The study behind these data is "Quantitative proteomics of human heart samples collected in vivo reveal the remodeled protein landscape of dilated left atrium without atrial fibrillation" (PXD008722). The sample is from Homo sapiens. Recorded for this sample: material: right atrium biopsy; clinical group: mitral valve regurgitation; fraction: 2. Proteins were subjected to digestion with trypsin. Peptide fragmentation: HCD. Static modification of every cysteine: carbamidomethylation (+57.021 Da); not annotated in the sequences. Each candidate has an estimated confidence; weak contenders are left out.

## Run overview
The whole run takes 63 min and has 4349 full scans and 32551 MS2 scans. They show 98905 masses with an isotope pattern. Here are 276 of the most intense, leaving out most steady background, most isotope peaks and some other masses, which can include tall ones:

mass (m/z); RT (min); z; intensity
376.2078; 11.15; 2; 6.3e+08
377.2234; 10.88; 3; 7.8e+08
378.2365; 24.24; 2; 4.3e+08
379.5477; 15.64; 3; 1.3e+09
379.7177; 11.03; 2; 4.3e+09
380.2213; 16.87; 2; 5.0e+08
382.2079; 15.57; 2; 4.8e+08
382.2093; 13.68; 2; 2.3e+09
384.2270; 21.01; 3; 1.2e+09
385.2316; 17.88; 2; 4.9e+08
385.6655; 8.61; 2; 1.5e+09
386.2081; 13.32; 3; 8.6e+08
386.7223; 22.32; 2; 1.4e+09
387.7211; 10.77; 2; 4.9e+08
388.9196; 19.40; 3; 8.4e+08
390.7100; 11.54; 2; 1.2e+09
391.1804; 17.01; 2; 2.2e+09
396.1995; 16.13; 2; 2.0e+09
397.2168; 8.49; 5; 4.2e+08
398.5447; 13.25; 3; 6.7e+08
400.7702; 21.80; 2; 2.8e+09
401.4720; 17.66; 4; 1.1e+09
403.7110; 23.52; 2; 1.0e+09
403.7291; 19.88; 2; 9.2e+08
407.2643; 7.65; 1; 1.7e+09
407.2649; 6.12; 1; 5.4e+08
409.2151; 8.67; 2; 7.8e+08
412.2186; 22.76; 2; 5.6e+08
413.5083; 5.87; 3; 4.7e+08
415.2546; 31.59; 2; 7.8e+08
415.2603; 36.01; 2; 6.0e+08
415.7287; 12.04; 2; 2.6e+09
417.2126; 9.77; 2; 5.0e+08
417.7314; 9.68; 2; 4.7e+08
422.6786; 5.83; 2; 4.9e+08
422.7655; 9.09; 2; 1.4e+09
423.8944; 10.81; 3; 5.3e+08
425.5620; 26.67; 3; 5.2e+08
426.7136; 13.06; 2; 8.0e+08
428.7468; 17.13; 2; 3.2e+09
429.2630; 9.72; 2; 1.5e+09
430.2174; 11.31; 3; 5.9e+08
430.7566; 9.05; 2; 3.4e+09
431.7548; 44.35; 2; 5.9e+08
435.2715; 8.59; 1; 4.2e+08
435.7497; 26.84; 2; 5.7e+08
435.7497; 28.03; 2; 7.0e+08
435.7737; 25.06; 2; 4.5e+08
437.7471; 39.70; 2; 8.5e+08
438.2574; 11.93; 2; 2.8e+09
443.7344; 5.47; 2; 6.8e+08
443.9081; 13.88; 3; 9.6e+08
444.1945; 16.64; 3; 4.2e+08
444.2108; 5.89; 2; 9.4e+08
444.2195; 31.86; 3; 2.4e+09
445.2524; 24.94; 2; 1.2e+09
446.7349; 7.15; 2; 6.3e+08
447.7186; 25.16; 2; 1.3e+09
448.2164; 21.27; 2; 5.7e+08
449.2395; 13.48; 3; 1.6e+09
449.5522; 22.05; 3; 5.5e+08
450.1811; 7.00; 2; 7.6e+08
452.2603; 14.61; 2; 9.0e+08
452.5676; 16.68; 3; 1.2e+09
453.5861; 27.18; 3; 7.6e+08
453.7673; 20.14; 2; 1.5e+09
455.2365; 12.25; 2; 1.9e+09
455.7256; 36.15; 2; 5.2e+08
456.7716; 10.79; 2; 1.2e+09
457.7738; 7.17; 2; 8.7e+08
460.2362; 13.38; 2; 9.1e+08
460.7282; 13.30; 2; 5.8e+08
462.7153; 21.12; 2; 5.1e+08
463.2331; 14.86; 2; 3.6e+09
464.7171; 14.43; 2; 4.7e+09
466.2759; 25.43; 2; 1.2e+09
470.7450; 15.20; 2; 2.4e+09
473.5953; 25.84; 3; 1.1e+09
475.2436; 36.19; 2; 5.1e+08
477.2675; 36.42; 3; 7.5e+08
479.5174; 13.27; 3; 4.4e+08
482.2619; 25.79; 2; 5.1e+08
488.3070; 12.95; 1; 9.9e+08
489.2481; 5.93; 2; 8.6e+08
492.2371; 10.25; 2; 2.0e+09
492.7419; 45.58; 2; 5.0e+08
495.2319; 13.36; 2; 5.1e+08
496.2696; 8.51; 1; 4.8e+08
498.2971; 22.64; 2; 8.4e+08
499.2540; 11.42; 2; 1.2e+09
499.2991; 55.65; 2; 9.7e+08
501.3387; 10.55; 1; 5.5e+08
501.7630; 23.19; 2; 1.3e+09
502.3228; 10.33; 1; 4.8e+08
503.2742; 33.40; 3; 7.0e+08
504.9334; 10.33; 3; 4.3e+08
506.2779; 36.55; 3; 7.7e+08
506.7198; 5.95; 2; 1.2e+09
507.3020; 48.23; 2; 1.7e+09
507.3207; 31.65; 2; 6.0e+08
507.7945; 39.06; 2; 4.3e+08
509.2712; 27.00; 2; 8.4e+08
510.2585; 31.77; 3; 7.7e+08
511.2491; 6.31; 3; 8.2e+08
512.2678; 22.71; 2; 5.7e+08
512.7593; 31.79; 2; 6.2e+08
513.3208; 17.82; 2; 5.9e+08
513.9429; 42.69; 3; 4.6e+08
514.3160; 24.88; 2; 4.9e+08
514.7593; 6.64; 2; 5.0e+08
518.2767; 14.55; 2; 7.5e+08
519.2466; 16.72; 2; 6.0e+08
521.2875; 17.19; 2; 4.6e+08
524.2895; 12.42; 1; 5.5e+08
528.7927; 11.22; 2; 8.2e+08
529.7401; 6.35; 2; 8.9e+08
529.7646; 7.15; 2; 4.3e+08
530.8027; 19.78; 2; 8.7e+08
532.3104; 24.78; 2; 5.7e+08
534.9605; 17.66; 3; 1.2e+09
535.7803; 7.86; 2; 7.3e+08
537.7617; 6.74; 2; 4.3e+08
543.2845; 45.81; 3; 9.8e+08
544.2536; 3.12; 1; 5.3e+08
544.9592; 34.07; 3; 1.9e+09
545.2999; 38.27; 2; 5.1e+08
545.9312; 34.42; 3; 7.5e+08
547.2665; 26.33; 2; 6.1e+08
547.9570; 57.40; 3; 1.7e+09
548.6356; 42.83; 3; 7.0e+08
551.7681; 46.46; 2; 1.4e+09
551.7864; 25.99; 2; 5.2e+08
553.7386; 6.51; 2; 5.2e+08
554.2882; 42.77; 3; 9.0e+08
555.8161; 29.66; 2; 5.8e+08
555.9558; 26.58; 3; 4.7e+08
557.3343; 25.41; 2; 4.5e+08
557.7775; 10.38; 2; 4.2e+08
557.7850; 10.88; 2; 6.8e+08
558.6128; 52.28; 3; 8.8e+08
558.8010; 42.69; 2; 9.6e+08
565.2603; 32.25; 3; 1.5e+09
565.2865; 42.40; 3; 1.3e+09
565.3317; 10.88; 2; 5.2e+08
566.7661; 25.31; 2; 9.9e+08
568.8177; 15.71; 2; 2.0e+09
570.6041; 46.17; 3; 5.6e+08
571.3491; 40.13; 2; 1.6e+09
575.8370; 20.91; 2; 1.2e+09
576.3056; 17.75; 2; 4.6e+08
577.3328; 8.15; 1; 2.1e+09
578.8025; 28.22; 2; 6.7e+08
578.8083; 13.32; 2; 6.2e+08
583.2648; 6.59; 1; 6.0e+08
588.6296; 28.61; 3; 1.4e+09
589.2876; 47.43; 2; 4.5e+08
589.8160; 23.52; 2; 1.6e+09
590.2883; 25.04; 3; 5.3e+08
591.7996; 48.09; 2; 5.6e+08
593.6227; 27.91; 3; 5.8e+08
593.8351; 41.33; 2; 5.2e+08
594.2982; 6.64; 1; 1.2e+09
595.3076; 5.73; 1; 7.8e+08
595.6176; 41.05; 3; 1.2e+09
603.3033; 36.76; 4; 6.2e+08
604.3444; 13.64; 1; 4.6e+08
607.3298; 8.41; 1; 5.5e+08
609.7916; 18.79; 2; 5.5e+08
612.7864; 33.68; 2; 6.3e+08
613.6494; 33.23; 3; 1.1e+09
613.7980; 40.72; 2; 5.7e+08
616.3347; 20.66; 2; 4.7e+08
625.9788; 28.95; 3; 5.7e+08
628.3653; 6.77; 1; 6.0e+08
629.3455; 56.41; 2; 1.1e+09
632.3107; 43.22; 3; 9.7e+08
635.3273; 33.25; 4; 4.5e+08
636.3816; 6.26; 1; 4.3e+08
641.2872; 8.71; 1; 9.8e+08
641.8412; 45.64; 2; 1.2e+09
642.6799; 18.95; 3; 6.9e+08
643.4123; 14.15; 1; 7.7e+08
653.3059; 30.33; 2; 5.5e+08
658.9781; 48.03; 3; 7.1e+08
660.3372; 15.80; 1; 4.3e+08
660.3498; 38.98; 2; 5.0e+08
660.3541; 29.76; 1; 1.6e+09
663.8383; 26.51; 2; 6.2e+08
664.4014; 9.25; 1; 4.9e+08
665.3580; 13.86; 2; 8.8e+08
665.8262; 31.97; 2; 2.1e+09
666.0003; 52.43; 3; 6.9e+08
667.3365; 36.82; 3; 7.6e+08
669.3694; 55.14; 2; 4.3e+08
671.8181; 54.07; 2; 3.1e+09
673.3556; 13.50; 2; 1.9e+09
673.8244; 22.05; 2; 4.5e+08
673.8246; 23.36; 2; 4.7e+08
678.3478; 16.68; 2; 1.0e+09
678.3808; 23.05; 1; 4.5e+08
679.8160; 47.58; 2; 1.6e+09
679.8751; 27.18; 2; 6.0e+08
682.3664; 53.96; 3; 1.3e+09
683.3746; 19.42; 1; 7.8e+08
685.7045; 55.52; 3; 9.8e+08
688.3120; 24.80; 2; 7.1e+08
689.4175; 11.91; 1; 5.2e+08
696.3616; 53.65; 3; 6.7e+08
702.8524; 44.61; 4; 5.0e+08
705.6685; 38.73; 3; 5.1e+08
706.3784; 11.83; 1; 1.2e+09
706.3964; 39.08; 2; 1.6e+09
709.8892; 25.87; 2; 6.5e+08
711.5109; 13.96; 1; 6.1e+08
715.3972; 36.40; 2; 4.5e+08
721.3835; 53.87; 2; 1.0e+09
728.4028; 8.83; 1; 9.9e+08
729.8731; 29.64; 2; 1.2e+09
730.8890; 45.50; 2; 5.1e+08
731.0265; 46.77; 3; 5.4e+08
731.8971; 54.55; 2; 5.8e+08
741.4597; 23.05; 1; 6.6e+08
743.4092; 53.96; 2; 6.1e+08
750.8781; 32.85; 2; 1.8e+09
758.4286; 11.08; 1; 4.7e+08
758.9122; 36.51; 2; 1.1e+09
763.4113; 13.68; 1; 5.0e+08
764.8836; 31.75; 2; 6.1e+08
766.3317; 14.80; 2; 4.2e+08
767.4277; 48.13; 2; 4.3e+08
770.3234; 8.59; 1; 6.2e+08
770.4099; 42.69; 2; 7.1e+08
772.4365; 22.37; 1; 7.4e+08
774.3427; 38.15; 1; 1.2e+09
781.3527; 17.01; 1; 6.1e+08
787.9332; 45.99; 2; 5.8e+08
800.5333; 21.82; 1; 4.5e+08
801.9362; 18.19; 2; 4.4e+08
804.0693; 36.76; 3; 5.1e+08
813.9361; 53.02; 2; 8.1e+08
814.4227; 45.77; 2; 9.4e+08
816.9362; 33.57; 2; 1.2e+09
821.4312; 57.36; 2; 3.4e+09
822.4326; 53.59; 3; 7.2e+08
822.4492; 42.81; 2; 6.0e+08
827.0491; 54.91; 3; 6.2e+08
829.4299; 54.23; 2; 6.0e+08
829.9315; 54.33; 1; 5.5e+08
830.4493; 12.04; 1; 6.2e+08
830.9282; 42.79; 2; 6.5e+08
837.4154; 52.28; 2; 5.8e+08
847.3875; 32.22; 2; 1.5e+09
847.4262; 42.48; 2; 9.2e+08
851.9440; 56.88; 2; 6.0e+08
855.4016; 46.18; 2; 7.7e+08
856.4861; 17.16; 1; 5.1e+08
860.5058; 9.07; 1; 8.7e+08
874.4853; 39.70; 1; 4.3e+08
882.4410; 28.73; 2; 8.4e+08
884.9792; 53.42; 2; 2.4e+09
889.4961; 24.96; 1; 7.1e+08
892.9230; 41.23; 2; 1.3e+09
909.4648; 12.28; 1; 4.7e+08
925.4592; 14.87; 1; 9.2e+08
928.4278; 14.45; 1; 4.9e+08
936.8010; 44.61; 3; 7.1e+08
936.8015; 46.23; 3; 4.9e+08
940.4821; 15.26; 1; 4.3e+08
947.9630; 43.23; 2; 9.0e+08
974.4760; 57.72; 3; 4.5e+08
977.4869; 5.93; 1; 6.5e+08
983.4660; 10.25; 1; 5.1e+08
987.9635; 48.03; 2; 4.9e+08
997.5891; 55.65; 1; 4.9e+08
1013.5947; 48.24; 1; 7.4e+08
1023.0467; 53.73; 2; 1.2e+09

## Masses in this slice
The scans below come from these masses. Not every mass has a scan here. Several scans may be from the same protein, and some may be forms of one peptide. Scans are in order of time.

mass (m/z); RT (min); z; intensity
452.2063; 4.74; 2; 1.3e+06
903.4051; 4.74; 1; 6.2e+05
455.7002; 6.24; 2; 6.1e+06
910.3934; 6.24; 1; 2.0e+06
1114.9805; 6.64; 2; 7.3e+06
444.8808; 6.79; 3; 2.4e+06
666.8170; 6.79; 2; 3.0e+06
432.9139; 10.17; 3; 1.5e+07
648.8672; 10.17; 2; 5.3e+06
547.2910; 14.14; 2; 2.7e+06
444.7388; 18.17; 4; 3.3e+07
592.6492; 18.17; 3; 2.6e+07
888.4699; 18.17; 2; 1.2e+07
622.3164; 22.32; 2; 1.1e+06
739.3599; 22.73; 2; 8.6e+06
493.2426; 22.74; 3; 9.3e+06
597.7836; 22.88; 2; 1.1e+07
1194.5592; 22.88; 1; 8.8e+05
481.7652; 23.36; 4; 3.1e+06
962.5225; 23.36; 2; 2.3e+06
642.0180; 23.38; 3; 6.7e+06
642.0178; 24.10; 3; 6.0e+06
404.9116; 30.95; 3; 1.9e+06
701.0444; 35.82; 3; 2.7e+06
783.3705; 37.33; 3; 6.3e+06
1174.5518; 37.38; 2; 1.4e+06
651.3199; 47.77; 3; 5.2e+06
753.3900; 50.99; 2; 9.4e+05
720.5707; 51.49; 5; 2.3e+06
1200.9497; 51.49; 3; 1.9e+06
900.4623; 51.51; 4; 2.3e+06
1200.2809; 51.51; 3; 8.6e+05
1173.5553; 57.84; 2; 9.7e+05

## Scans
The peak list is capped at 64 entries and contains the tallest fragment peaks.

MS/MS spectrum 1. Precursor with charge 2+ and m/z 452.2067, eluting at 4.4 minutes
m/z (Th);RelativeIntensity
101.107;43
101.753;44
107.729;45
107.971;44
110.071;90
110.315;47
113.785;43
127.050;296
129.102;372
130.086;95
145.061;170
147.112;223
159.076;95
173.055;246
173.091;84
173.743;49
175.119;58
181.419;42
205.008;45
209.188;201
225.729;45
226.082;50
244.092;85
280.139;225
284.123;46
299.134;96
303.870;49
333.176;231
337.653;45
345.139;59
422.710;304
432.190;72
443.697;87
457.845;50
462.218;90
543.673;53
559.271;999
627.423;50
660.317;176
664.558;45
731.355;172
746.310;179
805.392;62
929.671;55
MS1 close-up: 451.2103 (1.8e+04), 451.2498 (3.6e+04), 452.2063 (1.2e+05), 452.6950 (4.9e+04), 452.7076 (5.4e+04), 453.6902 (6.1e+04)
Call: GDATPEGEK
Certainty: very strong
Protein: Hypoxia up-regulated protein 1 (HYOU1, Q9Y4L1)
Peak assignments: [(559.271, "y5"), (129.102, "y1-H2O"), (173.055, "b2"), (333.176, "y3"), (280.139, "y5++"), (147.112, "y1"), (660.317, "y6"), (731.355, "y7"), (145.061, "a2"), (130.086, "y1-NH3"), (462.218, "y4"), (443.697, "precursor-NH3++"), (244.092, "b3"), (173.091, "int AT"), (345.139, "b4"), (226.082, "b3-H2O"), (284.123, "int PEG"), (101.107, "imm. K")]

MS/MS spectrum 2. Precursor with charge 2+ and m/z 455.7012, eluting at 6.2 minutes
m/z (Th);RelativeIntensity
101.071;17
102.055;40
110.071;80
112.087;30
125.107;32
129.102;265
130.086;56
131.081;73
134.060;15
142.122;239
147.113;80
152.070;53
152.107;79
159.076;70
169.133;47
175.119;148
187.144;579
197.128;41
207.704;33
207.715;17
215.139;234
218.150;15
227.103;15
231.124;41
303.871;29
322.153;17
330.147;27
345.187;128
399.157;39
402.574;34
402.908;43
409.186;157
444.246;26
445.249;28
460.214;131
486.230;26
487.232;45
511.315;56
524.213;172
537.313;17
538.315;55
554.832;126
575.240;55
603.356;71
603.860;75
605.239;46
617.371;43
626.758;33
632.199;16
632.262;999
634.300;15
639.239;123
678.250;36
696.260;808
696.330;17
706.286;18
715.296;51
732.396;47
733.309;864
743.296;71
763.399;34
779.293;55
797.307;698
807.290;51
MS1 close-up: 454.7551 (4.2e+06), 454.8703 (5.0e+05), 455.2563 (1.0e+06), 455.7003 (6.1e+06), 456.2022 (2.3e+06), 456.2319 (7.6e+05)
Call: ITGDDSM[Oxidation]R
Certainty: very strong
Protein: Filamin-C (FLNC, Q14315)
Peak assignments: [(632.262, "y6-CH4SO"), (733.309, "y7-CH4SO"), (696.260, "y6"), (797.307, "y7"), (187.144, "a2"), (215.139, "b2"), (524.213, "y4"), (409.186, "y3"), (175.119, "y1"), (460.214, "y4-CH4SO"), (345.187, "y3-CH4SO"), (639.239, "y5"), (131.081, "int TG-CO"), (159.076, "int TG"), (575.240, "y5-CH4SO"), (779.293, "y7-H2O"), (197.128, "b2-H2O"), (399.157, "y7++"), (678.250, "y6-H2O"), (112.087, "imm. R-NH3"), (322.153, "y2")]

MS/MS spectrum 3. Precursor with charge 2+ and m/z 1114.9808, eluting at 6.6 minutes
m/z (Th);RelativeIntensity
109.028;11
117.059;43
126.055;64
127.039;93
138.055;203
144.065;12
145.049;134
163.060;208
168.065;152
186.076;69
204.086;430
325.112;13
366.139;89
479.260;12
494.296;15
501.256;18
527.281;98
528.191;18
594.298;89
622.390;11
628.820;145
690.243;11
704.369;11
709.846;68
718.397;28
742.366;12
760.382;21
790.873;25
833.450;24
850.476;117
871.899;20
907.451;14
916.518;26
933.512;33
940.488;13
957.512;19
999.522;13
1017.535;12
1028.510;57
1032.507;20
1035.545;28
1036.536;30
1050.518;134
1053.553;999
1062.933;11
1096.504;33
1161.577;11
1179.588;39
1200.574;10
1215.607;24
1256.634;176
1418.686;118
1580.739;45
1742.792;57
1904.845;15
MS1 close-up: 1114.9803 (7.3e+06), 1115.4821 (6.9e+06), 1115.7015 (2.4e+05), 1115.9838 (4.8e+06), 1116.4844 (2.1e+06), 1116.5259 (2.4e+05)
Call: NN[Glycan:HexNAc2Hex6]KTVFK
Certainty: strong
Protein: Acid ceramidase (ASAH1, Q13510)
Peak assignments: [(1053.553, "Y1"), (204.086, "oxonium HexNAc"), (138.055, "oxonium HexNAc fragment"), (1256.634, "Y2"), (168.065, "oxonium HexNAc-2H2O"), (628.820, "Y2++"), (1418.686, "Y3"), (850.476, "Y0"), (527.281, "Y1++"), (366.139, "oxonium HexHexNAc"), (186.076, "oxonium HexNAc-H2O"), (709.846, "Y3++"), (1742.792, "Y5"), (1580.739, "Y4"), (790.873, "Y4++"), (871.899, "Y5++"), (528.191, "oxonium Hex2HexNAc"), (494.296, "y4"), (144.065, "oxonium HexNAc fragment"), (704.369, "b6"), (622.390, "y5")]

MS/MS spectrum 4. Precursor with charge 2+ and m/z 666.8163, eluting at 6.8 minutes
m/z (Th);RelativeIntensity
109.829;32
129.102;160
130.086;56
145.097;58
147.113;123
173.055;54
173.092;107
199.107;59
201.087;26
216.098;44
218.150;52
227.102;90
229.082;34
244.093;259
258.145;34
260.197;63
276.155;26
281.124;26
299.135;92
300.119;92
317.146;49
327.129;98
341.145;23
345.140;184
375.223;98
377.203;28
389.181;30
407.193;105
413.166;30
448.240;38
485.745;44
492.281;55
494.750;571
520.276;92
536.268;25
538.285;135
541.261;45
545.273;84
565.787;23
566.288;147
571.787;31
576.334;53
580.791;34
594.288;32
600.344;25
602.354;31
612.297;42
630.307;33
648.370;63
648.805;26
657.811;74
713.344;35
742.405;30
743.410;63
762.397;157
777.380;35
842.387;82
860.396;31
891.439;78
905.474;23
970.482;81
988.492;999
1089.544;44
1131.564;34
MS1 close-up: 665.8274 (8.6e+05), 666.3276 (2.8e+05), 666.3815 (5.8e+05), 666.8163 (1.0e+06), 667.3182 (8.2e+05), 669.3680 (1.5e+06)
Against scan 1, the neutral mass is about 429.22 Da heavier. Shared peaks include that scan's b2, b3, b4 and y1. Moved by the same mass, divided by the ion's charge: that scan's y3 to 762.397 (y7 here), y4 to 891.439 (y8 here), y5 to 988.492 (y9 here), y5++ to 494.750 (y9++ here), y6 to 1089.544 (y10 here).
Call: GDATPEGEKATEK
Certainty: very strong
Protein: Hypoxia up-regulated protein 1 (HYOU1, Q9Y4L1)
Peak assignments: [(988.492, "y9"), (494.750, "y9++"), (244.093, "b3"), (345.140, "b4"), (129.102, "y1-H2O"), (762.397, "y7"), (147.113, "y1"), (173.092, "int AT"), (327.129, "b4-H2O"), (227.102, "int PE"), (545.273, "y10++"), (970.482, "y9-H2O"), (891.439, "y8"), (657.811, "precursor-H2O++"), (199.107, "int TP"), (145.097, "int AT-CO"), (130.086, "y1-NH3"), (173.055, "b2"), (576.334, "y5"), (317.146, "a4"), (541.261, "int PEGEK"), (485.745, "y9-H2O++"), (216.098, "a3"), (1089.544, "y10"), (612.297, "int PEGEKA"), (448.240, "y4"), (580.791, "y11++"), (258.145, "y2-H2O"), (571.787, "y11-H2O++"), (413.166, "int PEGE"), (377.203, "y3"), (276.155, "y2"), (536.268, "y10-H2O++")]

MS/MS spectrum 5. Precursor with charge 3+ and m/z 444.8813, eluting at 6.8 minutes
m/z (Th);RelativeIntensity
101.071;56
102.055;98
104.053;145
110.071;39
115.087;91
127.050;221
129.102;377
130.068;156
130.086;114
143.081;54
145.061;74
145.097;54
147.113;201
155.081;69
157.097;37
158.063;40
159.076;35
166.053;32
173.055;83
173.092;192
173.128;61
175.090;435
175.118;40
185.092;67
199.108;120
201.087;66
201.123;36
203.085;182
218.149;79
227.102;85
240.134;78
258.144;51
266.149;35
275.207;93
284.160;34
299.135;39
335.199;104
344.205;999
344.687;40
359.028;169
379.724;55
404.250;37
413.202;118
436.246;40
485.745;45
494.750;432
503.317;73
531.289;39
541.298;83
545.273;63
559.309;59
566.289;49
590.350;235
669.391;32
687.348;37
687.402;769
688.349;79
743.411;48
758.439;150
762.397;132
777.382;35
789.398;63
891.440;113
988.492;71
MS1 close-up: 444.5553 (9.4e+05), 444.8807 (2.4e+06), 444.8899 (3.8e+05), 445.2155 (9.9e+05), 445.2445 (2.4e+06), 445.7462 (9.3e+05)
Same neutral mass as scan 4, at another charge and at about the same time. Recurring here: that scan's b2, y1, y7, y8, y9, y9++ and y10++.
Call: GDATPEGEKATEK
Certainty: very strong
Protein: Hypoxia up-regulated protein 1 (HYOU1, Q9Y4L1)
Peak assignments: [(494.750, "y9++"), (129.102, "y1-H2O"), (147.113, "y1"), (130.068, "y2-NH3++"), (762.397, "y7"), (130.086, "y1-NH3"), (891.440, "y8"), (102.055, "imm. E"), (173.055, "b2"), (688.349, "y6-NH3"), (145.061, "a2"), (988.492, "y9"), (545.273, "y10++"), (559.309, "y5-NH3"), (258.144, "y2-H2O"), (485.745, "y9-H2O++")]

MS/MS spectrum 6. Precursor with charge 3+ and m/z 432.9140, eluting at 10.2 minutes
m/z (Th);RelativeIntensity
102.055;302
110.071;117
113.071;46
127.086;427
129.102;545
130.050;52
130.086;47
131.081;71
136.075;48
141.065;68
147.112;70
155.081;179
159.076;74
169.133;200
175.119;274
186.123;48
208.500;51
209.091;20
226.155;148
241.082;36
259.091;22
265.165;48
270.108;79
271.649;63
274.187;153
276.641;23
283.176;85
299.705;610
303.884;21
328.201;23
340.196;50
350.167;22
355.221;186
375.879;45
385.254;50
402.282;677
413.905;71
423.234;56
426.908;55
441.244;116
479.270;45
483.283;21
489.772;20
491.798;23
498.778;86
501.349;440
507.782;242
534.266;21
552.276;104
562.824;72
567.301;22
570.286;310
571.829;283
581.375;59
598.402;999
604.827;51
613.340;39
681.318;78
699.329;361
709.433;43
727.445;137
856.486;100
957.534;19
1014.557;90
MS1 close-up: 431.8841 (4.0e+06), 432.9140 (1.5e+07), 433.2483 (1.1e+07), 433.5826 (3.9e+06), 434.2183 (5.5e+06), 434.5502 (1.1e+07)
Call: GPKGTEEPVKVR
Certainty: very strong
Protein: Filamin-C (FLNC, Q14315)
Peak assignments: [(598.402, "y5"), (402.282, "y3"), (299.705, "y5++"), (501.349, "y4"), (127.086, "a2"), (699.329, "b7"), (570.286, "b6"), (102.055, "imm. E"), (571.829, "y10++"), (175.119, "y1"), (507.782, "y9++"), (355.221, "y6-H2O++"), (155.081, "b2"), (274.187, "y2"), (226.155, "int PK"), (727.445, "y6"), (441.244, "b5"), (552.276, "b6-H2O"), (856.486, "y7"), (1014.557, "y9"), (498.778, "y9-H2O++"), (283.176, "b3"), (681.318, "b7-H2O"), (159.076, "int GT"), (562.824, "y10-H2O++"), (413.905, "y11+++"), (131.081, "int GT-CO"), (141.065, "int GT-H2O"), (581.375, "y5-NH3"), (423.234, "b5-H2O"), (426.908, "precursor-H2O+++"), (385.254, "y3-NH3"), (340.196, "b4"), (265.165, "b3-H2O"), (186.123, "int KG"), (479.270, "y8++"), (709.433, "y6-H2O"), (241.082, "int EE-H2O"), (276.641, "b6-H2O++"), (259.091, "int EE"), (350.167, "b7++"), (957.534, "y8")]

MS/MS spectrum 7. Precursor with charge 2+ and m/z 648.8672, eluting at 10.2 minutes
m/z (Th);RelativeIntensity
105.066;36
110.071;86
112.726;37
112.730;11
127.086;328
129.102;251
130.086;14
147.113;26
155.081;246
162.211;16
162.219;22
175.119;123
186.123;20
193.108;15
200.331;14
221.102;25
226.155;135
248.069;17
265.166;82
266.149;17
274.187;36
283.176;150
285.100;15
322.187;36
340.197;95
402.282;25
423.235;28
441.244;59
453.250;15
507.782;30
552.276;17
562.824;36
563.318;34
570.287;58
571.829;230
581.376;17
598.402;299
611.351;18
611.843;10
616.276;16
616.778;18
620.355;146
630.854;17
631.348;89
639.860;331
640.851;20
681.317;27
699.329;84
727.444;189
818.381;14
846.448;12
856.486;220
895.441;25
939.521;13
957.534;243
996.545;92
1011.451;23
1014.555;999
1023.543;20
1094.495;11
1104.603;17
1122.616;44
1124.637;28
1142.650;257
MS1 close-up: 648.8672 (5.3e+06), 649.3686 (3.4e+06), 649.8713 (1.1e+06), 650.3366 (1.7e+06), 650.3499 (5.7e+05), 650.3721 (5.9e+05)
Same neutral mass as scan 6, at another charge and at about the same time. The peaks in common include scan 6's y3, y5, y6, y7, y8, y9, y9++ and y10++.
Call: GPKGTEEPVKVR
Certainty: very strong
Protein: Filamin-C (FLNC, Q14315)
Peak assignments: [(1014.555, "y9"), (639.860, "precursor-H2O++"), (127.086, "a2"), (598.402, "y5"), (1142.650, "y10"), (155.081, "b2"), (957.534, "y8"), (571.829, "y10++"), (856.486, "y7"), (727.444, "y6"), (283.176, "b3"), (620.355, "y11++"), (226.155, "int PK"), (175.119, "y1"), (340.197, "b4"), (996.545, "y9-H2O"), (699.329, "b7"), (265.166, "b3-H2O"), (441.244, "b5"), (570.287, "b6"), (1122.616, "b11"), (274.187, "y2"), (322.187, "b4-H2O"), (562.824, "y10-H2O++"), (563.318, "y10-NH3++"), (507.782, "y9++"), (1124.637, "y10-H2O"), (423.235, "b5-H2O"), (681.317, "b7-H2O"), (402.282, "y3"), (895.441, "b9"), (186.123, "int KG"), (1023.543, "b10"), (611.351, "y11-H2O++"), (1104.603, "b11-H2O"), (552.276, "b6-H2O"), (581.376, "y5-NH3"), (266.149, "b3-NH3"), (939.521, "y8-H2O"), (611.843, "y11-NH3++")]

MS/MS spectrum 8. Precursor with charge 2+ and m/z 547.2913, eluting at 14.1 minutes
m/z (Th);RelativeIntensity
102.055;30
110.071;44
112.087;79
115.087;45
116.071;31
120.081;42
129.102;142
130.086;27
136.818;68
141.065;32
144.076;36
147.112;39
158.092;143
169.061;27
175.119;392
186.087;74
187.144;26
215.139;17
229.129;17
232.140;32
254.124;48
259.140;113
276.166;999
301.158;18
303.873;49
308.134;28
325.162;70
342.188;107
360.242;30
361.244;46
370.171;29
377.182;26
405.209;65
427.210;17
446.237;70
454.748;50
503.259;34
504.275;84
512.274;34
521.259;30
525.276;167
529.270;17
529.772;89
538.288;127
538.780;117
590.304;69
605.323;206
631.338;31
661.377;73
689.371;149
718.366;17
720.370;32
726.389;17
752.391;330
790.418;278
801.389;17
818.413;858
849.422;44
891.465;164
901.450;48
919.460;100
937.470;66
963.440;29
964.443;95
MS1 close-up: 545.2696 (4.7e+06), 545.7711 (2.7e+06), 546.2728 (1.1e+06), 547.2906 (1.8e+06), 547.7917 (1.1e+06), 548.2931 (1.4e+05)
Call: ANRFTVETR
Certainty: very strong
Protein: Filamin-C (FLNC, Q14315)
Peak assignments: [(276.166, "y2"), (818.413, "b7"), (175.119, "y1"), (752.391, "y6"), (790.418, "a7"), (605.323, "y5"), (891.465, "y7-NH3"), (689.371, "b6"), (158.092, "a2"), (538.288, "precursor-H2O++"), (538.780, "precursor-NH3++"), (259.140, "y2-NH3"), (342.188, "b3"), (919.460, "b8"), (504.275, "y4"), (112.087, "imm. R-NH3"), (186.087, "b2"), (661.377, "a6"), (325.162, "b3-NH3"), (446.237, "y7-NH3++"), (590.304, "b5"), (405.209, "y3"), (454.748, "y7++"), (901.450, "b8-H2O"), (120.081, "imm. F"), (503.259, "y8-NH3++"), (102.055, "imm. E"), (169.061, "b2-NH3"), (801.389, "b7-NH3")]

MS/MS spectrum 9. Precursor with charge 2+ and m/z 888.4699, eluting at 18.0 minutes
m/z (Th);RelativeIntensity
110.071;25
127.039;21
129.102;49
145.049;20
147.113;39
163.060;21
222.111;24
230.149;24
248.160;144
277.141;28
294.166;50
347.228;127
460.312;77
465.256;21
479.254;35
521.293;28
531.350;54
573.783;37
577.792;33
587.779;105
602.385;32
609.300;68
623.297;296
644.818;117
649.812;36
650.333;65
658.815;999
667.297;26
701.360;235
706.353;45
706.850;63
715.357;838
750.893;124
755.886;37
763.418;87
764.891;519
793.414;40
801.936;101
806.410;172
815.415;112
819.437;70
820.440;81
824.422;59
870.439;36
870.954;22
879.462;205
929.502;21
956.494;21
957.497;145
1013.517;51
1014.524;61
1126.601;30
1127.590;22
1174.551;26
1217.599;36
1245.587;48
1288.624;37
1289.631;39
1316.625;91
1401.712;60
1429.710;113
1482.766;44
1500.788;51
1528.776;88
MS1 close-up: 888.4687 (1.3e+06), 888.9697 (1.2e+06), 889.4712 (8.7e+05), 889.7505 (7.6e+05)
Call: HRVQELGHGCAALVTK
Certainty: very strong
Protein: Talin-1 (TLN1, Q9Y490)
Peak assignments: [(658.815, "b12++"), (715.357, "b13++"), (764.891, "b14++"), (623.297, "b11++"), (879.462, "precursor-H2O++"), (806.410, "b15-H2O++"), (957.497, "b8"), (248.160, "y2"), (347.228, "y3"), (1429.710, "b13"), (815.415, "b15++"), (587.779, "b10++"), (1316.625, "b12"), (1528.776, "b14"), (763.418, "b6"), (820.440, "b7"), (460.312, "y4"), (819.437, "y8"), (650.333, "b5"), (706.850, "b13-NH3++"), (1014.524, "b9"), (1401.712, "a13"), (531.350, "y5"), (1500.788, "a14"), (1013.517, "y10"), (294.166, "b2"), (129.102, "y1-H2O"), (1245.587, "b11"), (706.353, "b13-H2O++"), (1482.766, "y14"), (1289.631, "a12 isotope"), (147.113, "y1"), (755.886, "b14-H2O++"), (1288.624, "a12"), (649.812, "b12-H2O++"), (1217.599, "a11"), (479.254, "b8++"), (602.385, "y6"), (1126.601, "y11"), (521.293, "b4"), (277.141, "b2-NH3"), (1174.551, "b10"), (110.071, "imm. H"), (230.149, "y2-H2O"), (929.502, "a8"), (956.494, "y9")]

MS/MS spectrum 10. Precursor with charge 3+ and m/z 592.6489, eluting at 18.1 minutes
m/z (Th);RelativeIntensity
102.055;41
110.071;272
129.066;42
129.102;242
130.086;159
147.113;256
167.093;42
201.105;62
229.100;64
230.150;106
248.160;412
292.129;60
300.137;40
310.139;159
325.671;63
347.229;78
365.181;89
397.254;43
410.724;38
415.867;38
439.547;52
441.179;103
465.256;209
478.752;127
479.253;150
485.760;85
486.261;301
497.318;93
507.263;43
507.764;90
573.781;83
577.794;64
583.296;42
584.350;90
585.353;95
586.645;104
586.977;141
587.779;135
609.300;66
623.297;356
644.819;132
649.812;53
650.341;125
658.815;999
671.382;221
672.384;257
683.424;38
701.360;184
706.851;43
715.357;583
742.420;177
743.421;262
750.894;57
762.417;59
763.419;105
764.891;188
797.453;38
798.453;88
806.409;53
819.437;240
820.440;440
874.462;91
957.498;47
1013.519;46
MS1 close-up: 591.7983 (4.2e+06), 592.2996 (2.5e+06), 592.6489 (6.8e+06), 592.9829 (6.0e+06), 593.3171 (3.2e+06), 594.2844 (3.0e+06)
The same neutral mass as scan 9, in a different charge state and at about the same time. The peaks in common include that scan's b12++, b13++, b14++, y1, y2, y3, y8 and y10.
Call: HRVQELGHGCAALVTK
Certainty: very strong
Protein: Talin-1 (TLN1, Q9Y490)
Peak assignments: [(658.815, "b12++"), (715.357, "b13++"), (820.440, "b7"), (248.160, "y2"), (623.297, "b11++"), (110.071, "imm. H"), (147.113, "y1"), (129.102, "y1-H2O"), (819.437, "y8"), (764.891, "b14++"), (130.086, "y1-NH3"), (479.253, "b8++"), (586.977, "precursor-NH3+++"), (587.779, "b10++"), (478.752, "y9++"), (650.341, "b5"), (230.150, "y2-H2O"), (763.419, "b6"), (586.645, "precursor-H2O+++"), (507.764, "b9++"), (347.229, "y3"), (325.671, "b5++"), (762.417, "y7"), (649.812, "b12-H2O++"), (806.409, "b15-H2O++"), (957.498, "b8"), (1013.519, "y10"), (706.851, "b13-NH3++"), (507.263, "y10++"), (102.055, "imm. E"), (410.724, "b7++")]

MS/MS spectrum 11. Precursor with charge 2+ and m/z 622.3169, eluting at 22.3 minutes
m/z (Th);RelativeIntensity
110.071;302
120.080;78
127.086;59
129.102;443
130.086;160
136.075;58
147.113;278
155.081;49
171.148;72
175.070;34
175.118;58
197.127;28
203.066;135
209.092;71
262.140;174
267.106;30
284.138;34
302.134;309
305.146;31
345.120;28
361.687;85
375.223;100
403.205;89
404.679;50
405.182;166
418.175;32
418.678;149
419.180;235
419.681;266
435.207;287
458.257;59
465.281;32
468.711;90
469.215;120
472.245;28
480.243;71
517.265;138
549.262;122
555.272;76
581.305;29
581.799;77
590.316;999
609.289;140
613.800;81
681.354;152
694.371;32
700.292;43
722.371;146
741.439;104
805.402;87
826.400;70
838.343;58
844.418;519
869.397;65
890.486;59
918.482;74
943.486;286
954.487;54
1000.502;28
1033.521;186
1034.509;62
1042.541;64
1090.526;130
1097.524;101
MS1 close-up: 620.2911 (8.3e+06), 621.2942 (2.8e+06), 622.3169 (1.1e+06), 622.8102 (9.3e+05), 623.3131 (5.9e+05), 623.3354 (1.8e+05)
Call: RWHELM[Oxidation]LDK
Certainty: very strong
Protein: Acid ceramidase (ASAH1, Q13510)
Peak assignments: [(590.316, "precursor-CH4SO++"), (129.102, "y1-H2O"), (110.071, "imm. H"), (435.207, "b6++"), (147.113, "y1"), (1033.521, "b8-CH4SO"), (262.140, "y2"), (130.086, "y1-NH3"), (722.371, "b5"), (609.289, "b4"), (549.262, "b8++"), (1097.524, "b8"), (375.223, "y3"), (361.687, "b5++"), (613.800, "precursor-NH3++"), (480.243, "b3"), (869.397, "b6"), (458.257, "y4-CH4SO"), (305.146, "b4++")]

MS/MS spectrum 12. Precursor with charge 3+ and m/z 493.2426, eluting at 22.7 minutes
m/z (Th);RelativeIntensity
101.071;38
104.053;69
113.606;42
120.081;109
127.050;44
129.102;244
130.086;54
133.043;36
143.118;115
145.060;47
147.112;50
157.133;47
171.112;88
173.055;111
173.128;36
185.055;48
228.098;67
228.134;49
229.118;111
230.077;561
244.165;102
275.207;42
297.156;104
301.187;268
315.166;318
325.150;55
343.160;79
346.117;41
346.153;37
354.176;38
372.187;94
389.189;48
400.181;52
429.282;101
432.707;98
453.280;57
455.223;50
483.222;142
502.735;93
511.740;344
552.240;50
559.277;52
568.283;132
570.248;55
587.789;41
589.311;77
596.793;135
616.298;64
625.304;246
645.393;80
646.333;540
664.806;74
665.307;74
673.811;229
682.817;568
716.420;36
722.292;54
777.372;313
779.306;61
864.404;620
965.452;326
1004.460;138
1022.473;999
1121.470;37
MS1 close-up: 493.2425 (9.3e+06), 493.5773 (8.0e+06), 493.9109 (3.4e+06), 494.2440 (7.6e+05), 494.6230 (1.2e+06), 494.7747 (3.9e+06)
Call: LN[Deamidated]GGLGTSMGCKGPK
Certainty: very strong
Protein: UTP--glucose-1-phosphate uridylyltransferase (UGP2, Q16851)
Peak assignments: [(1022.473, "y10"), (864.404, "y8"), (682.817, "y14++"), (230.077, "int N[Deamidated]GG"), (646.333, "y6"), (511.740, "y10++"), (965.452, "y9"), (315.166, "a4"), (777.372, "y7"), (301.187, "y3"), (625.304, "y13++"), (129.102, "y1-H2O"), (673.811, "y14-H2O++"), (1004.460, "y10-H2O"), (596.793, "y12++"), (568.283, "y11++"), (143.118, "int GL-CO"), (173.055, "int N[Deamidated]G"), (229.118, "b2"), (244.165, "y2"), (429.282, "y4"), (432.707, "y8++"), (502.735, "y10-H2O++"), (171.112, "int GL"), (343.160, "b4"), (589.311, "y5"), (104.053, "imm. M"), (616.298, "y13-H2O++"), (325.150, "b4-H2O"), (130.086, "y1-NH3"), (559.277, "y11-H2O++"), (147.112, "y1"), (228.134, "int GGL"), (389.189, "y7++"), (145.060, "int N[Deamidated]G-CO"), (587.789, "y12-H2O++"), (346.153, "int GCK"), (133.043, "imm. C(cam)")]

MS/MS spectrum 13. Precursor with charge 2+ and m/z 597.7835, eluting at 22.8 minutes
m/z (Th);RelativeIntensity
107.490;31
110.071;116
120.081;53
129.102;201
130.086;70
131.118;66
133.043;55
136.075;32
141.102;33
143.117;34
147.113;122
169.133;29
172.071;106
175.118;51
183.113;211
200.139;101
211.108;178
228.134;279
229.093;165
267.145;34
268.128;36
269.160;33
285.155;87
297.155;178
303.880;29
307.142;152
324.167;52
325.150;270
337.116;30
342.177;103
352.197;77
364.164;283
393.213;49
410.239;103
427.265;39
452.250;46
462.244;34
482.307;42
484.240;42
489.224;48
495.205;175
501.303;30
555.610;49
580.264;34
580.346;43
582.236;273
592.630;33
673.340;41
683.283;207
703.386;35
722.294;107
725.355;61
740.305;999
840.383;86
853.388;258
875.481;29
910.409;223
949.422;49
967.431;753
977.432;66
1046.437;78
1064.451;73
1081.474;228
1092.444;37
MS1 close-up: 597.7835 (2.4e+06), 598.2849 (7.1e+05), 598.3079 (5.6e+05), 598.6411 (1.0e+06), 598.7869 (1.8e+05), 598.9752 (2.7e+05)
Call: LNGGLGTSMGCK
Certainty: very strong
Protein: UTP--glucose-1-phosphate uridylyltransferase (UGP2, Q16851)
Peak assignments: [(740.305, "y7"), (967.431, "y10"), (364.164, "y3"), (228.134, "b2"), (582.236, "y5"), (325.150, "b4-NH3"), (853.388, "y8"), (1081.474, "y11"), (910.409, "y9"), (683.283, "y6"), (129.102, "y1-H2O"), (211.108, "b2-NH3"), (495.205, "y4"), (229.093, "int NGG"), (307.142, "y2"), (147.113, "y1"), (722.294, "y7-H2O"), (172.071, "int NG"), (342.177, "b4"), (200.139, "a2"), (285.155, "b3"), (1064.451, "y11-NH3"), (130.086, "y1-NH3"), (133.043, "imm. C(cam)"), (324.167, "b4-H2O"), (949.422, "y10-H2O"), (268.128, "b3-NH3"), (267.145, "b3-H2O")]

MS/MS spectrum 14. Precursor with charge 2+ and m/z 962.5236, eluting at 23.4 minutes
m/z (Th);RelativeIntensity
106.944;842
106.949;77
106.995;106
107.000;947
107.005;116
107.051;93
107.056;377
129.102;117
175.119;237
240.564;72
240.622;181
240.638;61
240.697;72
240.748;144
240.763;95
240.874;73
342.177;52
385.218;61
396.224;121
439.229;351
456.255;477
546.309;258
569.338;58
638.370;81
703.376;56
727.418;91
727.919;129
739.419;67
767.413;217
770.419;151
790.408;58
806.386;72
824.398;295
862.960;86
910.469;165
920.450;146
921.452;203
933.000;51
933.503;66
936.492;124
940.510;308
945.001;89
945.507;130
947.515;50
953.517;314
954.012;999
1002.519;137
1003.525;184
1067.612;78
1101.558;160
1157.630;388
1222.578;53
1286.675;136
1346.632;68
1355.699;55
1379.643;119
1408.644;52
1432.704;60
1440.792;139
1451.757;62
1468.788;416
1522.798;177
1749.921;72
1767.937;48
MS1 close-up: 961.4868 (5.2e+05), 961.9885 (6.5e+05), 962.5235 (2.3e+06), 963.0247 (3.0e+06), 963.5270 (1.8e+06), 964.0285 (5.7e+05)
Call: AKGQPREPQVYTLPPSR
Certainty: very strong
Protein: Immunoglobulin gamma-1 heavy chain (P0DOX5) (or a close relative)
Peak assignments: [(954.012, "precursor-NH3++"), (456.255, "y4"), (1468.788, "b13"), (1157.630, "y10"), (439.229, "y4-NH3"), (953.517, "precursor-H2O++"), (546.309, "b10++"), (175.119, "y1"), (767.413, "b7"), (1522.798, "y13-NH3"), (770.419, "y13++"), (1440.792, "a13"), (1286.675, "y11"), (862.960, "y15++"), (638.370, "b6"), (1749.921, "b16"), (739.419, "a7"), (1451.757, "b13-NH3"), (385.218, "b4"), (569.338, "y5"), (1355.699, "b12"), (342.177, "y3-NH3")]

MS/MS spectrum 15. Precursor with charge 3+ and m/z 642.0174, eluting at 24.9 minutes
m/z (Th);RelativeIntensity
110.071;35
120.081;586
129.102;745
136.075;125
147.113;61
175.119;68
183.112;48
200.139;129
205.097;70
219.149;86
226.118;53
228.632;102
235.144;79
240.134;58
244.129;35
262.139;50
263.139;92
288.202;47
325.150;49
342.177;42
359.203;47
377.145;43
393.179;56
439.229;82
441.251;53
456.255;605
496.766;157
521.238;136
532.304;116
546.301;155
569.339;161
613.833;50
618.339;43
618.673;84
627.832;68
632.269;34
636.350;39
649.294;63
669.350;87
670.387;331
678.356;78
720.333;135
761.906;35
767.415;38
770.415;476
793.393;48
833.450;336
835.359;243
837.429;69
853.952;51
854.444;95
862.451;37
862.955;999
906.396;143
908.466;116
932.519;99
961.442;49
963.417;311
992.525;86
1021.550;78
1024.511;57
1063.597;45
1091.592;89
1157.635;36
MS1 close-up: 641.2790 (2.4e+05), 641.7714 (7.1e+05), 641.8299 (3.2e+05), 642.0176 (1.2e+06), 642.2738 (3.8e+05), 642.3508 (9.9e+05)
The same neutral mass as scan 14, in a different charge state, but 2 min later. Recurring here: that scan's b7, b10++, y1, y4, y5, y10, y13++ and y15++.
Call: AKGQPREPQVYTLPPSR
Certainty: very strong
Protein: Immunoglobulin gamma-1 heavy chain (P0DOX5) (or a close relative)
Peak assignments: [(862.955, "y15++"), (456.255, "y4"), (120.081, "b3-H2O++"), (770.415, "y13++"), (833.450, "y7"), (670.387, "y6"), (569.339, "y5"), (496.766, "b9++"), (546.301, "b10++"), (200.139, "b2"), (136.075, "imm. Y"), (228.632, "y4++"), (932.519, "y8"), (854.444, "y15-NH3++"), (263.139, "int VY"), (1091.592, "b10"), (669.350, "b12-H2O++"), (992.525, "b9"), (618.673, "y16+++ isotope"), (439.229, "y4-NH3"), (235.144, "int VY-CO"), (678.356, "b12++"), (175.119, "y1"), (627.832, "b11++"), (240.134, "b3-NH3"), (226.118, "int QP"), (853.952, "y15-H2O++"), (183.112, "b2-NH3"), (359.203, "y3"), (1063.597, "a10"), (618.339, "y16+++"), (342.177, "y3-NH3"), (767.415, "b7"), (1157.635, "y10"), (761.906, "y13-NH3++")]

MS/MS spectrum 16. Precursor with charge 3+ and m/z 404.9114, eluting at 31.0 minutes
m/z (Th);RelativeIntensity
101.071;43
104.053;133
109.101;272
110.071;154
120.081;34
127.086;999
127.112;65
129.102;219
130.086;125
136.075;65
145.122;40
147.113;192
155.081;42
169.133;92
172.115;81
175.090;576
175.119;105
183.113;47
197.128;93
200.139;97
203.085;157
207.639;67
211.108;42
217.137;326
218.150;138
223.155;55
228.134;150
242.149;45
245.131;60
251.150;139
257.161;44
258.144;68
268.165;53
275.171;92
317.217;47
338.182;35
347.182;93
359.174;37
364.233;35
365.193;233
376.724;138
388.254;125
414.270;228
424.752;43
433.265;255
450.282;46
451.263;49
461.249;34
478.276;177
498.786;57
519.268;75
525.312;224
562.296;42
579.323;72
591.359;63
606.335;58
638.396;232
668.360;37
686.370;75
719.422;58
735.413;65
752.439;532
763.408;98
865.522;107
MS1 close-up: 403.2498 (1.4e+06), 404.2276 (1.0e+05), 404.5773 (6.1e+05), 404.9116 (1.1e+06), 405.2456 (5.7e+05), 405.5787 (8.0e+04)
Call: not identified

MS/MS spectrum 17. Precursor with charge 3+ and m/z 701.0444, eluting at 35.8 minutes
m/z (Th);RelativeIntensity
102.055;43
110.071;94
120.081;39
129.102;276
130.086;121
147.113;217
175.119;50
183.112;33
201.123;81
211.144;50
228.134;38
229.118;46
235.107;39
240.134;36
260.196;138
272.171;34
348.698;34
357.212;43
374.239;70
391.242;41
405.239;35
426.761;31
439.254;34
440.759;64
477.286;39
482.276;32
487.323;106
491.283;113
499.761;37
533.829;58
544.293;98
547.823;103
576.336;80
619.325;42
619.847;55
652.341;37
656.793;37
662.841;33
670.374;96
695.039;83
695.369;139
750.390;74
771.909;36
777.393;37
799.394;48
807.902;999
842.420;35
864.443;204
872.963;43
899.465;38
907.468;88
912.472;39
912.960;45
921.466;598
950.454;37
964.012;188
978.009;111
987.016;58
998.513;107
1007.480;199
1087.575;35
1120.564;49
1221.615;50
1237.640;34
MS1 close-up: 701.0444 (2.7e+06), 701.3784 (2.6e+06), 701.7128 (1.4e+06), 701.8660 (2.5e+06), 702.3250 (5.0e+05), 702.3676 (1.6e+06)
Call: RRQAPSIATIGSTCDLNLK
Certainty: very strong
Protein: Filamin-C (FLNC, Q14315)
Peak assignments: [(807.902, "b15++"), (921.466, "b17++"), (129.102, "y1-H2O"), (147.113, "y1"), (864.443, "b16++"), (1007.480, "y9"), (964.012, "y18-H2O++"), (695.369, "precursor-NH3+++"), (260.196, "y2"), (130.086, "y1-NH3"), (491.283, "b9++"), (978.009, "b18++"), (487.323, "y4"), (547.823, "b10++"), (670.374, "b13++"), (695.039, "precursor-H2O+++"), (201.123, "int SI"), (576.336, "b11++"), (750.390, "b14++"), (374.239, "y3"), (440.759, "b8++"), (619.847, "b12++"), (1221.615, "y11"), (1120.564, "y10"), (799.394, "b15-NH3++"), (229.118, "int DL"), (912.960, "b17-NH3++"), (357.212, "y3-NH3"), (228.134, "int LN"), (950.454, "y8"), (405.239, "b7++"), (348.698, "b6++"), (183.112, "int SI-H2O"), (482.276, "b9-H2O++")]

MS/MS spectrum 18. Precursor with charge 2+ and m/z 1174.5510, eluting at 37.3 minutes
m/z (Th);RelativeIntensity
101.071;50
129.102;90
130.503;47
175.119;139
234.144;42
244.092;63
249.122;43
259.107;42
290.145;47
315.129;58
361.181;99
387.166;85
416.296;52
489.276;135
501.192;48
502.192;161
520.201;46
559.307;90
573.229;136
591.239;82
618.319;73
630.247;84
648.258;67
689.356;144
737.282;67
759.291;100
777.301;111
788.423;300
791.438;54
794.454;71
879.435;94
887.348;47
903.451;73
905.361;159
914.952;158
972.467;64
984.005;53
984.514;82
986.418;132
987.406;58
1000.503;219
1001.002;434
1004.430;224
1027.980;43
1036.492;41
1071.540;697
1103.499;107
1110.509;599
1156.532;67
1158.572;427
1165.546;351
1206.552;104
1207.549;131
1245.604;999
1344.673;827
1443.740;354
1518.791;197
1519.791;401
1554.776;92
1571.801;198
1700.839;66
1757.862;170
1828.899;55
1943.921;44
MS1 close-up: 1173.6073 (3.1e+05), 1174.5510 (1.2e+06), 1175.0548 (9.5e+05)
Call: EFQDAGEQVVSSPADVAEKADR
Certainty: very strong
Protein: 3-hydroxyisobutyrate dehydrogenase, mitochondrial (HIBADH, P31937)
Peak assignments: [(1245.604, "y12"), (1344.673, "y13"), (1071.540, "y10"), (1158.572, "y11"), (1443.740, "y14"), (1165.546, "precursor-H2O++"), (788.423, "y7"), (1004.430, "b9"), (1571.801, "y15"), (1757.862, "y17"), (502.192, "b4-H2O"), (905.361, "b8"), (914.952, "y18++"), (689.356, "y6"), (175.119, "y1"), (573.229, "b5-H2O"), (489.276, "y4"), (986.418, "b9-H2O"), (777.301, "b7"), (1103.499, "b10"), (759.291, "b7-H2O"), (361.181, "y3"), (879.435, "y17++"), (1554.776, "y15-NH3"), (387.166, "b3-H2O"), (630.247, "b6-H2O"), (591.239, "b5"), (618.319, "y5"), (903.451, "y8"), (648.258, "b6"), (1700.839, "y16"), (972.467, "y19++"), (244.092, "int QD"), (987.406, "b9-NH3"), (315.129, "int QDA"), (1828.899, "y18"), (101.071, "imm. Q"), (887.348, "b8-H2O"), (290.145, "y2"), (520.201, "b4"), (1943.921, "y19"), (1027.980, "y20-NH3++"), (249.122, "a2"), (259.107, "b2-H2O"), (1036.492, "y20++")]

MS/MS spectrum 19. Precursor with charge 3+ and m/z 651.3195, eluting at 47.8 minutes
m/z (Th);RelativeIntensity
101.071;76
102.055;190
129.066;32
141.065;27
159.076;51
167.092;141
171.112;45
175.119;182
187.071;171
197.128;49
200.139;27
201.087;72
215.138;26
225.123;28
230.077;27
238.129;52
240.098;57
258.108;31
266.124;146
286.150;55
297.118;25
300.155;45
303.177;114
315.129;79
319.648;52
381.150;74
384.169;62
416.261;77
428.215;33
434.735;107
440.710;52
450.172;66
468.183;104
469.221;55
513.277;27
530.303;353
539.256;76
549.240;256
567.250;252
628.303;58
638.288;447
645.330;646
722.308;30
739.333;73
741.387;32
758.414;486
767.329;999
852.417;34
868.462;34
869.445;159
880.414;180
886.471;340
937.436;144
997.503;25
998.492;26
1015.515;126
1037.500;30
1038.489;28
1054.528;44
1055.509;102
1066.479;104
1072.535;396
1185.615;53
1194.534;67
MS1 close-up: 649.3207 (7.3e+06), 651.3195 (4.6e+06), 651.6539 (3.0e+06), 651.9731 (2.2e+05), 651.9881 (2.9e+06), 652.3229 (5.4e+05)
Call: unassigned

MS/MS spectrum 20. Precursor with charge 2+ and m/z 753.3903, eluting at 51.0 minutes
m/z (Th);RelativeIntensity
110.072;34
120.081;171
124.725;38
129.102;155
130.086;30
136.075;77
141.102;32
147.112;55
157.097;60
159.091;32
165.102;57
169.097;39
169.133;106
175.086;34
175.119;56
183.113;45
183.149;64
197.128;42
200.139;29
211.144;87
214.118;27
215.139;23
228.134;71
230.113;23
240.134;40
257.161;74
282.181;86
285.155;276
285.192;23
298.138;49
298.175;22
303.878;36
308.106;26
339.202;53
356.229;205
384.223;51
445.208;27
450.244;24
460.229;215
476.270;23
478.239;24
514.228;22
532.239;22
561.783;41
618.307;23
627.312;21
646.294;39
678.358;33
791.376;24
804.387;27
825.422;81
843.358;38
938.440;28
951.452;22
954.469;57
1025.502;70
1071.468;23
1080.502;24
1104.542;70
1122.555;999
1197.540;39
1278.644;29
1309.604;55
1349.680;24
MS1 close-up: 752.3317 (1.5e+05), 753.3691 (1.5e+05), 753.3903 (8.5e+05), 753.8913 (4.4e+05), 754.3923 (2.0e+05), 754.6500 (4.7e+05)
Call: GVAGVPAEFSIW[Oxidation]TR
Certainty: moderate
Protein: Filamin-C (FLNC, Q14315), if the peptide is right
Peak assignments: [(1122.555, "y9"), (285.155, "b4"), (460.229, "y3-H2O"), (356.229, "a5"), (120.081, "imm. F"), (129.102, "a2"), (169.133, "int VP-CO"), (825.422, "y6"), (257.161, "a4"), (228.134, "b3"), (1104.542, "y9-H2O"), (1025.502, "y8"), (157.097, "b2"), (954.469, "y7"), (175.119, "y1"), (384.223, "b5"), (298.138, "int PAE"), (197.128, "int VP"), (561.783, "y9++"), (169.097, "int PA"), (678.358, "y5"), (141.102, "int PA-CO"), (159.091, "imm. W"), (200.139, "a3"), (1278.644, "y11"), (445.208, "int PAEF"), (478.239, "y3"), (1349.680, "y12"), (532.239, "int PAEFS")]

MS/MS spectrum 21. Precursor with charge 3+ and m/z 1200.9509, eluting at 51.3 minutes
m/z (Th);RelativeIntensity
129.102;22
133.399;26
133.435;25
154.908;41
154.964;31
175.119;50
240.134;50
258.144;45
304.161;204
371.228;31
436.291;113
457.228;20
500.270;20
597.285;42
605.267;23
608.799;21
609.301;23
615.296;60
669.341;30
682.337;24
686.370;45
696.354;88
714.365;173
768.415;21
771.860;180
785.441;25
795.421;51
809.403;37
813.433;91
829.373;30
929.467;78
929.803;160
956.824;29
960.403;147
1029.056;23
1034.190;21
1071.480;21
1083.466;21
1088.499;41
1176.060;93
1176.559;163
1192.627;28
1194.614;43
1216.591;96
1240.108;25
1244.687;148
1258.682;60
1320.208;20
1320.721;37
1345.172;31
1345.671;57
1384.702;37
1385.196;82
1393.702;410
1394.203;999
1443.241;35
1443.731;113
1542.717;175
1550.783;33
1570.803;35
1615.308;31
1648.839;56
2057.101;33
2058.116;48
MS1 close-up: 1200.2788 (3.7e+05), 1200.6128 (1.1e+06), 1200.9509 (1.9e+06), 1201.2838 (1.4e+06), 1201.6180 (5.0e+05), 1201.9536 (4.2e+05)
Call: GSLLEDVVPPIKPPKEIEDPNDKKPEEWDER selected as M+2
Certainty: very strong
Protein: Calmegin (CLGN, O14967)
Peak assignments: [(1394.203, "y23++ isotope"), (1393.702, "y23++"), (304.161, "y2"), (771.860, "y12++"), (1542.717, "y12"), (714.365, "b7"), (1176.559, "y19++ isotope"), (960.403, "y7"), (1443.731, "y24++ isotope"), (436.291, "int PPIK"), (1216.591, "y9"), (1176.060, "y19++"), (813.433, "b8"), (696.354, "b7-H2O"), (1385.196, "y23-NH3++"), (615.296, "b6"), (1345.671, "y22++ isotope"), (795.421, "b8-H2O"), (240.134, "b3-H2O"), (175.119, "y1"), (2058.116, "b19 isotope"), (258.144, "b3"), (686.370, "a7"), (597.285, "b6-H2O"), (1088.499, "y8"), (1384.702, "y23-H2O++"), (1443.241, "y24++"), (2057.101, "b19"), (1345.172, "y22++"), (371.228, "b4"), (829.373, "y13++"), (1240.108, "y20++"), (785.441, "a8"), (1029.056, "b19++"), (605.267, "y4"), (609.301, "y9++ isotope"), (608.799, "y9++"), (1071.480, "y8-NH3"), (1320.208, "b24++"), (500.270, "b5"), (457.228, "int LEDV")]

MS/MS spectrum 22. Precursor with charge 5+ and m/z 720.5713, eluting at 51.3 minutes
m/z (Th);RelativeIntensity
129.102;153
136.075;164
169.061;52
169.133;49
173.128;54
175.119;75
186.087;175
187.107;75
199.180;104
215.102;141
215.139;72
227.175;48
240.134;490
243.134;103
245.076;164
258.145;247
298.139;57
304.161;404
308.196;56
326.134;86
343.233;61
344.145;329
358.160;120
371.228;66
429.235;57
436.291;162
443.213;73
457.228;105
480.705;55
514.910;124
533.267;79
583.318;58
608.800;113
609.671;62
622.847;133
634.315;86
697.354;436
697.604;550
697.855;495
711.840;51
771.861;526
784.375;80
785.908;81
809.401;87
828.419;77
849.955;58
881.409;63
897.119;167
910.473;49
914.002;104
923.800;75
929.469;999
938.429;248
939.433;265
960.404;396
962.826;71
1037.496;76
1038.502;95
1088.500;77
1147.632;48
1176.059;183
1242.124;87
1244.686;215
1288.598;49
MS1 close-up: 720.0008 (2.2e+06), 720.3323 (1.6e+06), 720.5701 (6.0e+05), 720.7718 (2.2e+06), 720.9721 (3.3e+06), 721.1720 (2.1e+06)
Call: GSLLEDVVPPIKPPKEIEDPNDKKPEEWDER
Certainty: strong
Protein: Calmegin (CLGN, O14967)
Peak assignments: [(929.469, "y23+++"), (771.861, "y12++"), (240.134, "b3-H2O"), (304.161, "y2"), (960.404, "y7"), (344.145, "int EDV"), (258.145, "b3"), (1176.059, "y19++"), (897.119, "y22+++"), (436.291, "int PPIK"), (514.910, "y12+++"), (358.160, "int LED"), (608.800, "y9++"), (457.228, "int LEDV"), (326.134, "int EDV-H2O"), (784.375, "y19+++"), (1088.500, "y8"), (175.119, "y1"), (443.213, "int EDVV"), (371.228, "b4"), (343.233, "a4"), (583.318, "int PNDKK"), (308.196, "int PPI"), (480.705, "y7++")]

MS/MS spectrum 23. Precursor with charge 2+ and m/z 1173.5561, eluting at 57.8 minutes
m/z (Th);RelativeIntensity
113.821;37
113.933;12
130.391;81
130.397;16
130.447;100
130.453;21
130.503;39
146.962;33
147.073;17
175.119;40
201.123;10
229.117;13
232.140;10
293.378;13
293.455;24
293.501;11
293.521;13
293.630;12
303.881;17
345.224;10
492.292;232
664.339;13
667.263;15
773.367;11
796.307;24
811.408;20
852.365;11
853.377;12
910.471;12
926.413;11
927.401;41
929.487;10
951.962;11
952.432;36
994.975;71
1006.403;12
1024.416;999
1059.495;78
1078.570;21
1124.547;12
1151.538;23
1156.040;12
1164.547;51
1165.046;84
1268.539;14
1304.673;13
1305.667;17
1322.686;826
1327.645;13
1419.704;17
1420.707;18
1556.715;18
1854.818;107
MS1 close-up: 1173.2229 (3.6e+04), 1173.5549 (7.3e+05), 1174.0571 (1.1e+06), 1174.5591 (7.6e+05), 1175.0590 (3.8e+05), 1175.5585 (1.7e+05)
Call: no reliable match

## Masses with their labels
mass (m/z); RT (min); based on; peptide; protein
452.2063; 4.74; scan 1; GDATPEGEK; HYOU1
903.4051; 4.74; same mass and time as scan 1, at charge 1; GDATPEGEK; HYOU1
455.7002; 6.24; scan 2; ITGDDSM[Oxidation]R; FLNC
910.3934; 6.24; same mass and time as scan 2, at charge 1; ITGDDSM[Oxidation]R; FLNC
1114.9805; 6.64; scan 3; NN[Glycan:HexNAc2Hex6]KTVFK; ASAH1
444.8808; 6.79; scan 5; GDATPEGEKATEK; HYOU1
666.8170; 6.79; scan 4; GDATPEGEKATEK; HYOU1
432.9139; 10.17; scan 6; GPKGTEEPVKVR; FLNC
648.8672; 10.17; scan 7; GPKGTEEPVKVR; FLNC
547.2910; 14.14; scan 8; ANRFTVETR; FLNC
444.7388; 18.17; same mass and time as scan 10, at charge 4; HRVQELGHGCAALVTK; TLN1
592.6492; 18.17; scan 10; HRVQELGHGCAALVTK; TLN1
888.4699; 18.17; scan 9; HRVQELGHGCAALVTK; TLN1
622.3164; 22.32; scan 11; RWHELM[Oxidation]LDK; ASAH1
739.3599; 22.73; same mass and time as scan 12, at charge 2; LN[Deamidated]GGLGTSMGCKGPK; UGP2
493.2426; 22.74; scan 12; LN[Deamidated]GGLGTSMGCKGPK; UGP2
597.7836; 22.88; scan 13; LNGGLGTSMGCK; UGP2
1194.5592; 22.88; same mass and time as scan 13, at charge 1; LNGGLGTSMGCK; UGP2
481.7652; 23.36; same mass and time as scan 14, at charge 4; AKGQPREPQVYTLPPSR; Immunoglobulin gamma-1 heavy chain (P0DOX5) (or a close relative)
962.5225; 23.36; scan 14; AKGQPREPQVYTLPPSR; Immunoglobulin gamma-1 heavy chain (P0DOX5) (or a close relative)
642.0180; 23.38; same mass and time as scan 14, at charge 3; AKGQPREPQVYTLPPSR; Immunoglobulin gamma-1 heavy chain (P0DOX5) (or a close relative)
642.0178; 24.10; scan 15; AKGQPREPQVYTLPPSR; Immunoglobulin gamma-1 heavy chain (P0DOX5) (or a close relative)
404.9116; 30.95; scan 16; not assigned; -
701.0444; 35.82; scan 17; RRQAPSIATIGSTCDLNLK; FLNC
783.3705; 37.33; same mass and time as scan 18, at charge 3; EFQDAGEQVVSSPADVAEKADR; HIBADH
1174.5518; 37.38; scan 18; EFQDAGEQVVSSPADVAEKADR; HIBADH
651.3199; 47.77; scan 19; not assigned; -
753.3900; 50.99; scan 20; GVAGVPAEFSIW[Oxidation]TR (uncertain); FLNC, if the peptide is right
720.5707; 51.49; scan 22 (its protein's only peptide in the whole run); GSLLEDVVPPIKPPKEIEDPNDKKPEEWDER; CLGN (rests on one peptide)
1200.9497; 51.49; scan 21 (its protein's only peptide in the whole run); GSLLEDVVPPIKPPKEIEDPNDKKPEEWDER selected as M+2; CLGN (rests on one peptide)
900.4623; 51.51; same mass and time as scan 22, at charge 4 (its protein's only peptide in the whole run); GSLLEDVVPPIKPPKEIEDPNDKKPEEWDER; CLGN (rests on one peptide)
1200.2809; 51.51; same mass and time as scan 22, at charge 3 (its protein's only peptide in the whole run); GSLLEDVVPPIKPPKEIEDPNDKKPEEWDER; CLGN (rests on one peptide)
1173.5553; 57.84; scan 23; not assigned; -

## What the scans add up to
- Scans 1, 4 and 5: 2 peptides of Hypoxia up-regulated protein 1 (HYOU1, Q9Y4L1). These scans cover residues 643-655 of its 999 residues.
- Scans 2, 6, 7, 8 and 17: 4 peptides of Filamin-C (FLNC, Q14315). These scans cover residues 515-526, 1368-1376, 1946-1953 and 2141-2159 of its 2725 residues. Scan 20 may belong here too.
- Scans 3 and 11: 2 peptides of Acid ceramidase (ASAH1, Q13510). These scans cover residues 61-69 and 194-200 of its 395 residues.
- Scans 12 and 13: 2 peptides of UTP--glucose-1-phosphate uridylyltransferase (UGP2, Q16851). These scans cover residues 113-127 of its 508 residues.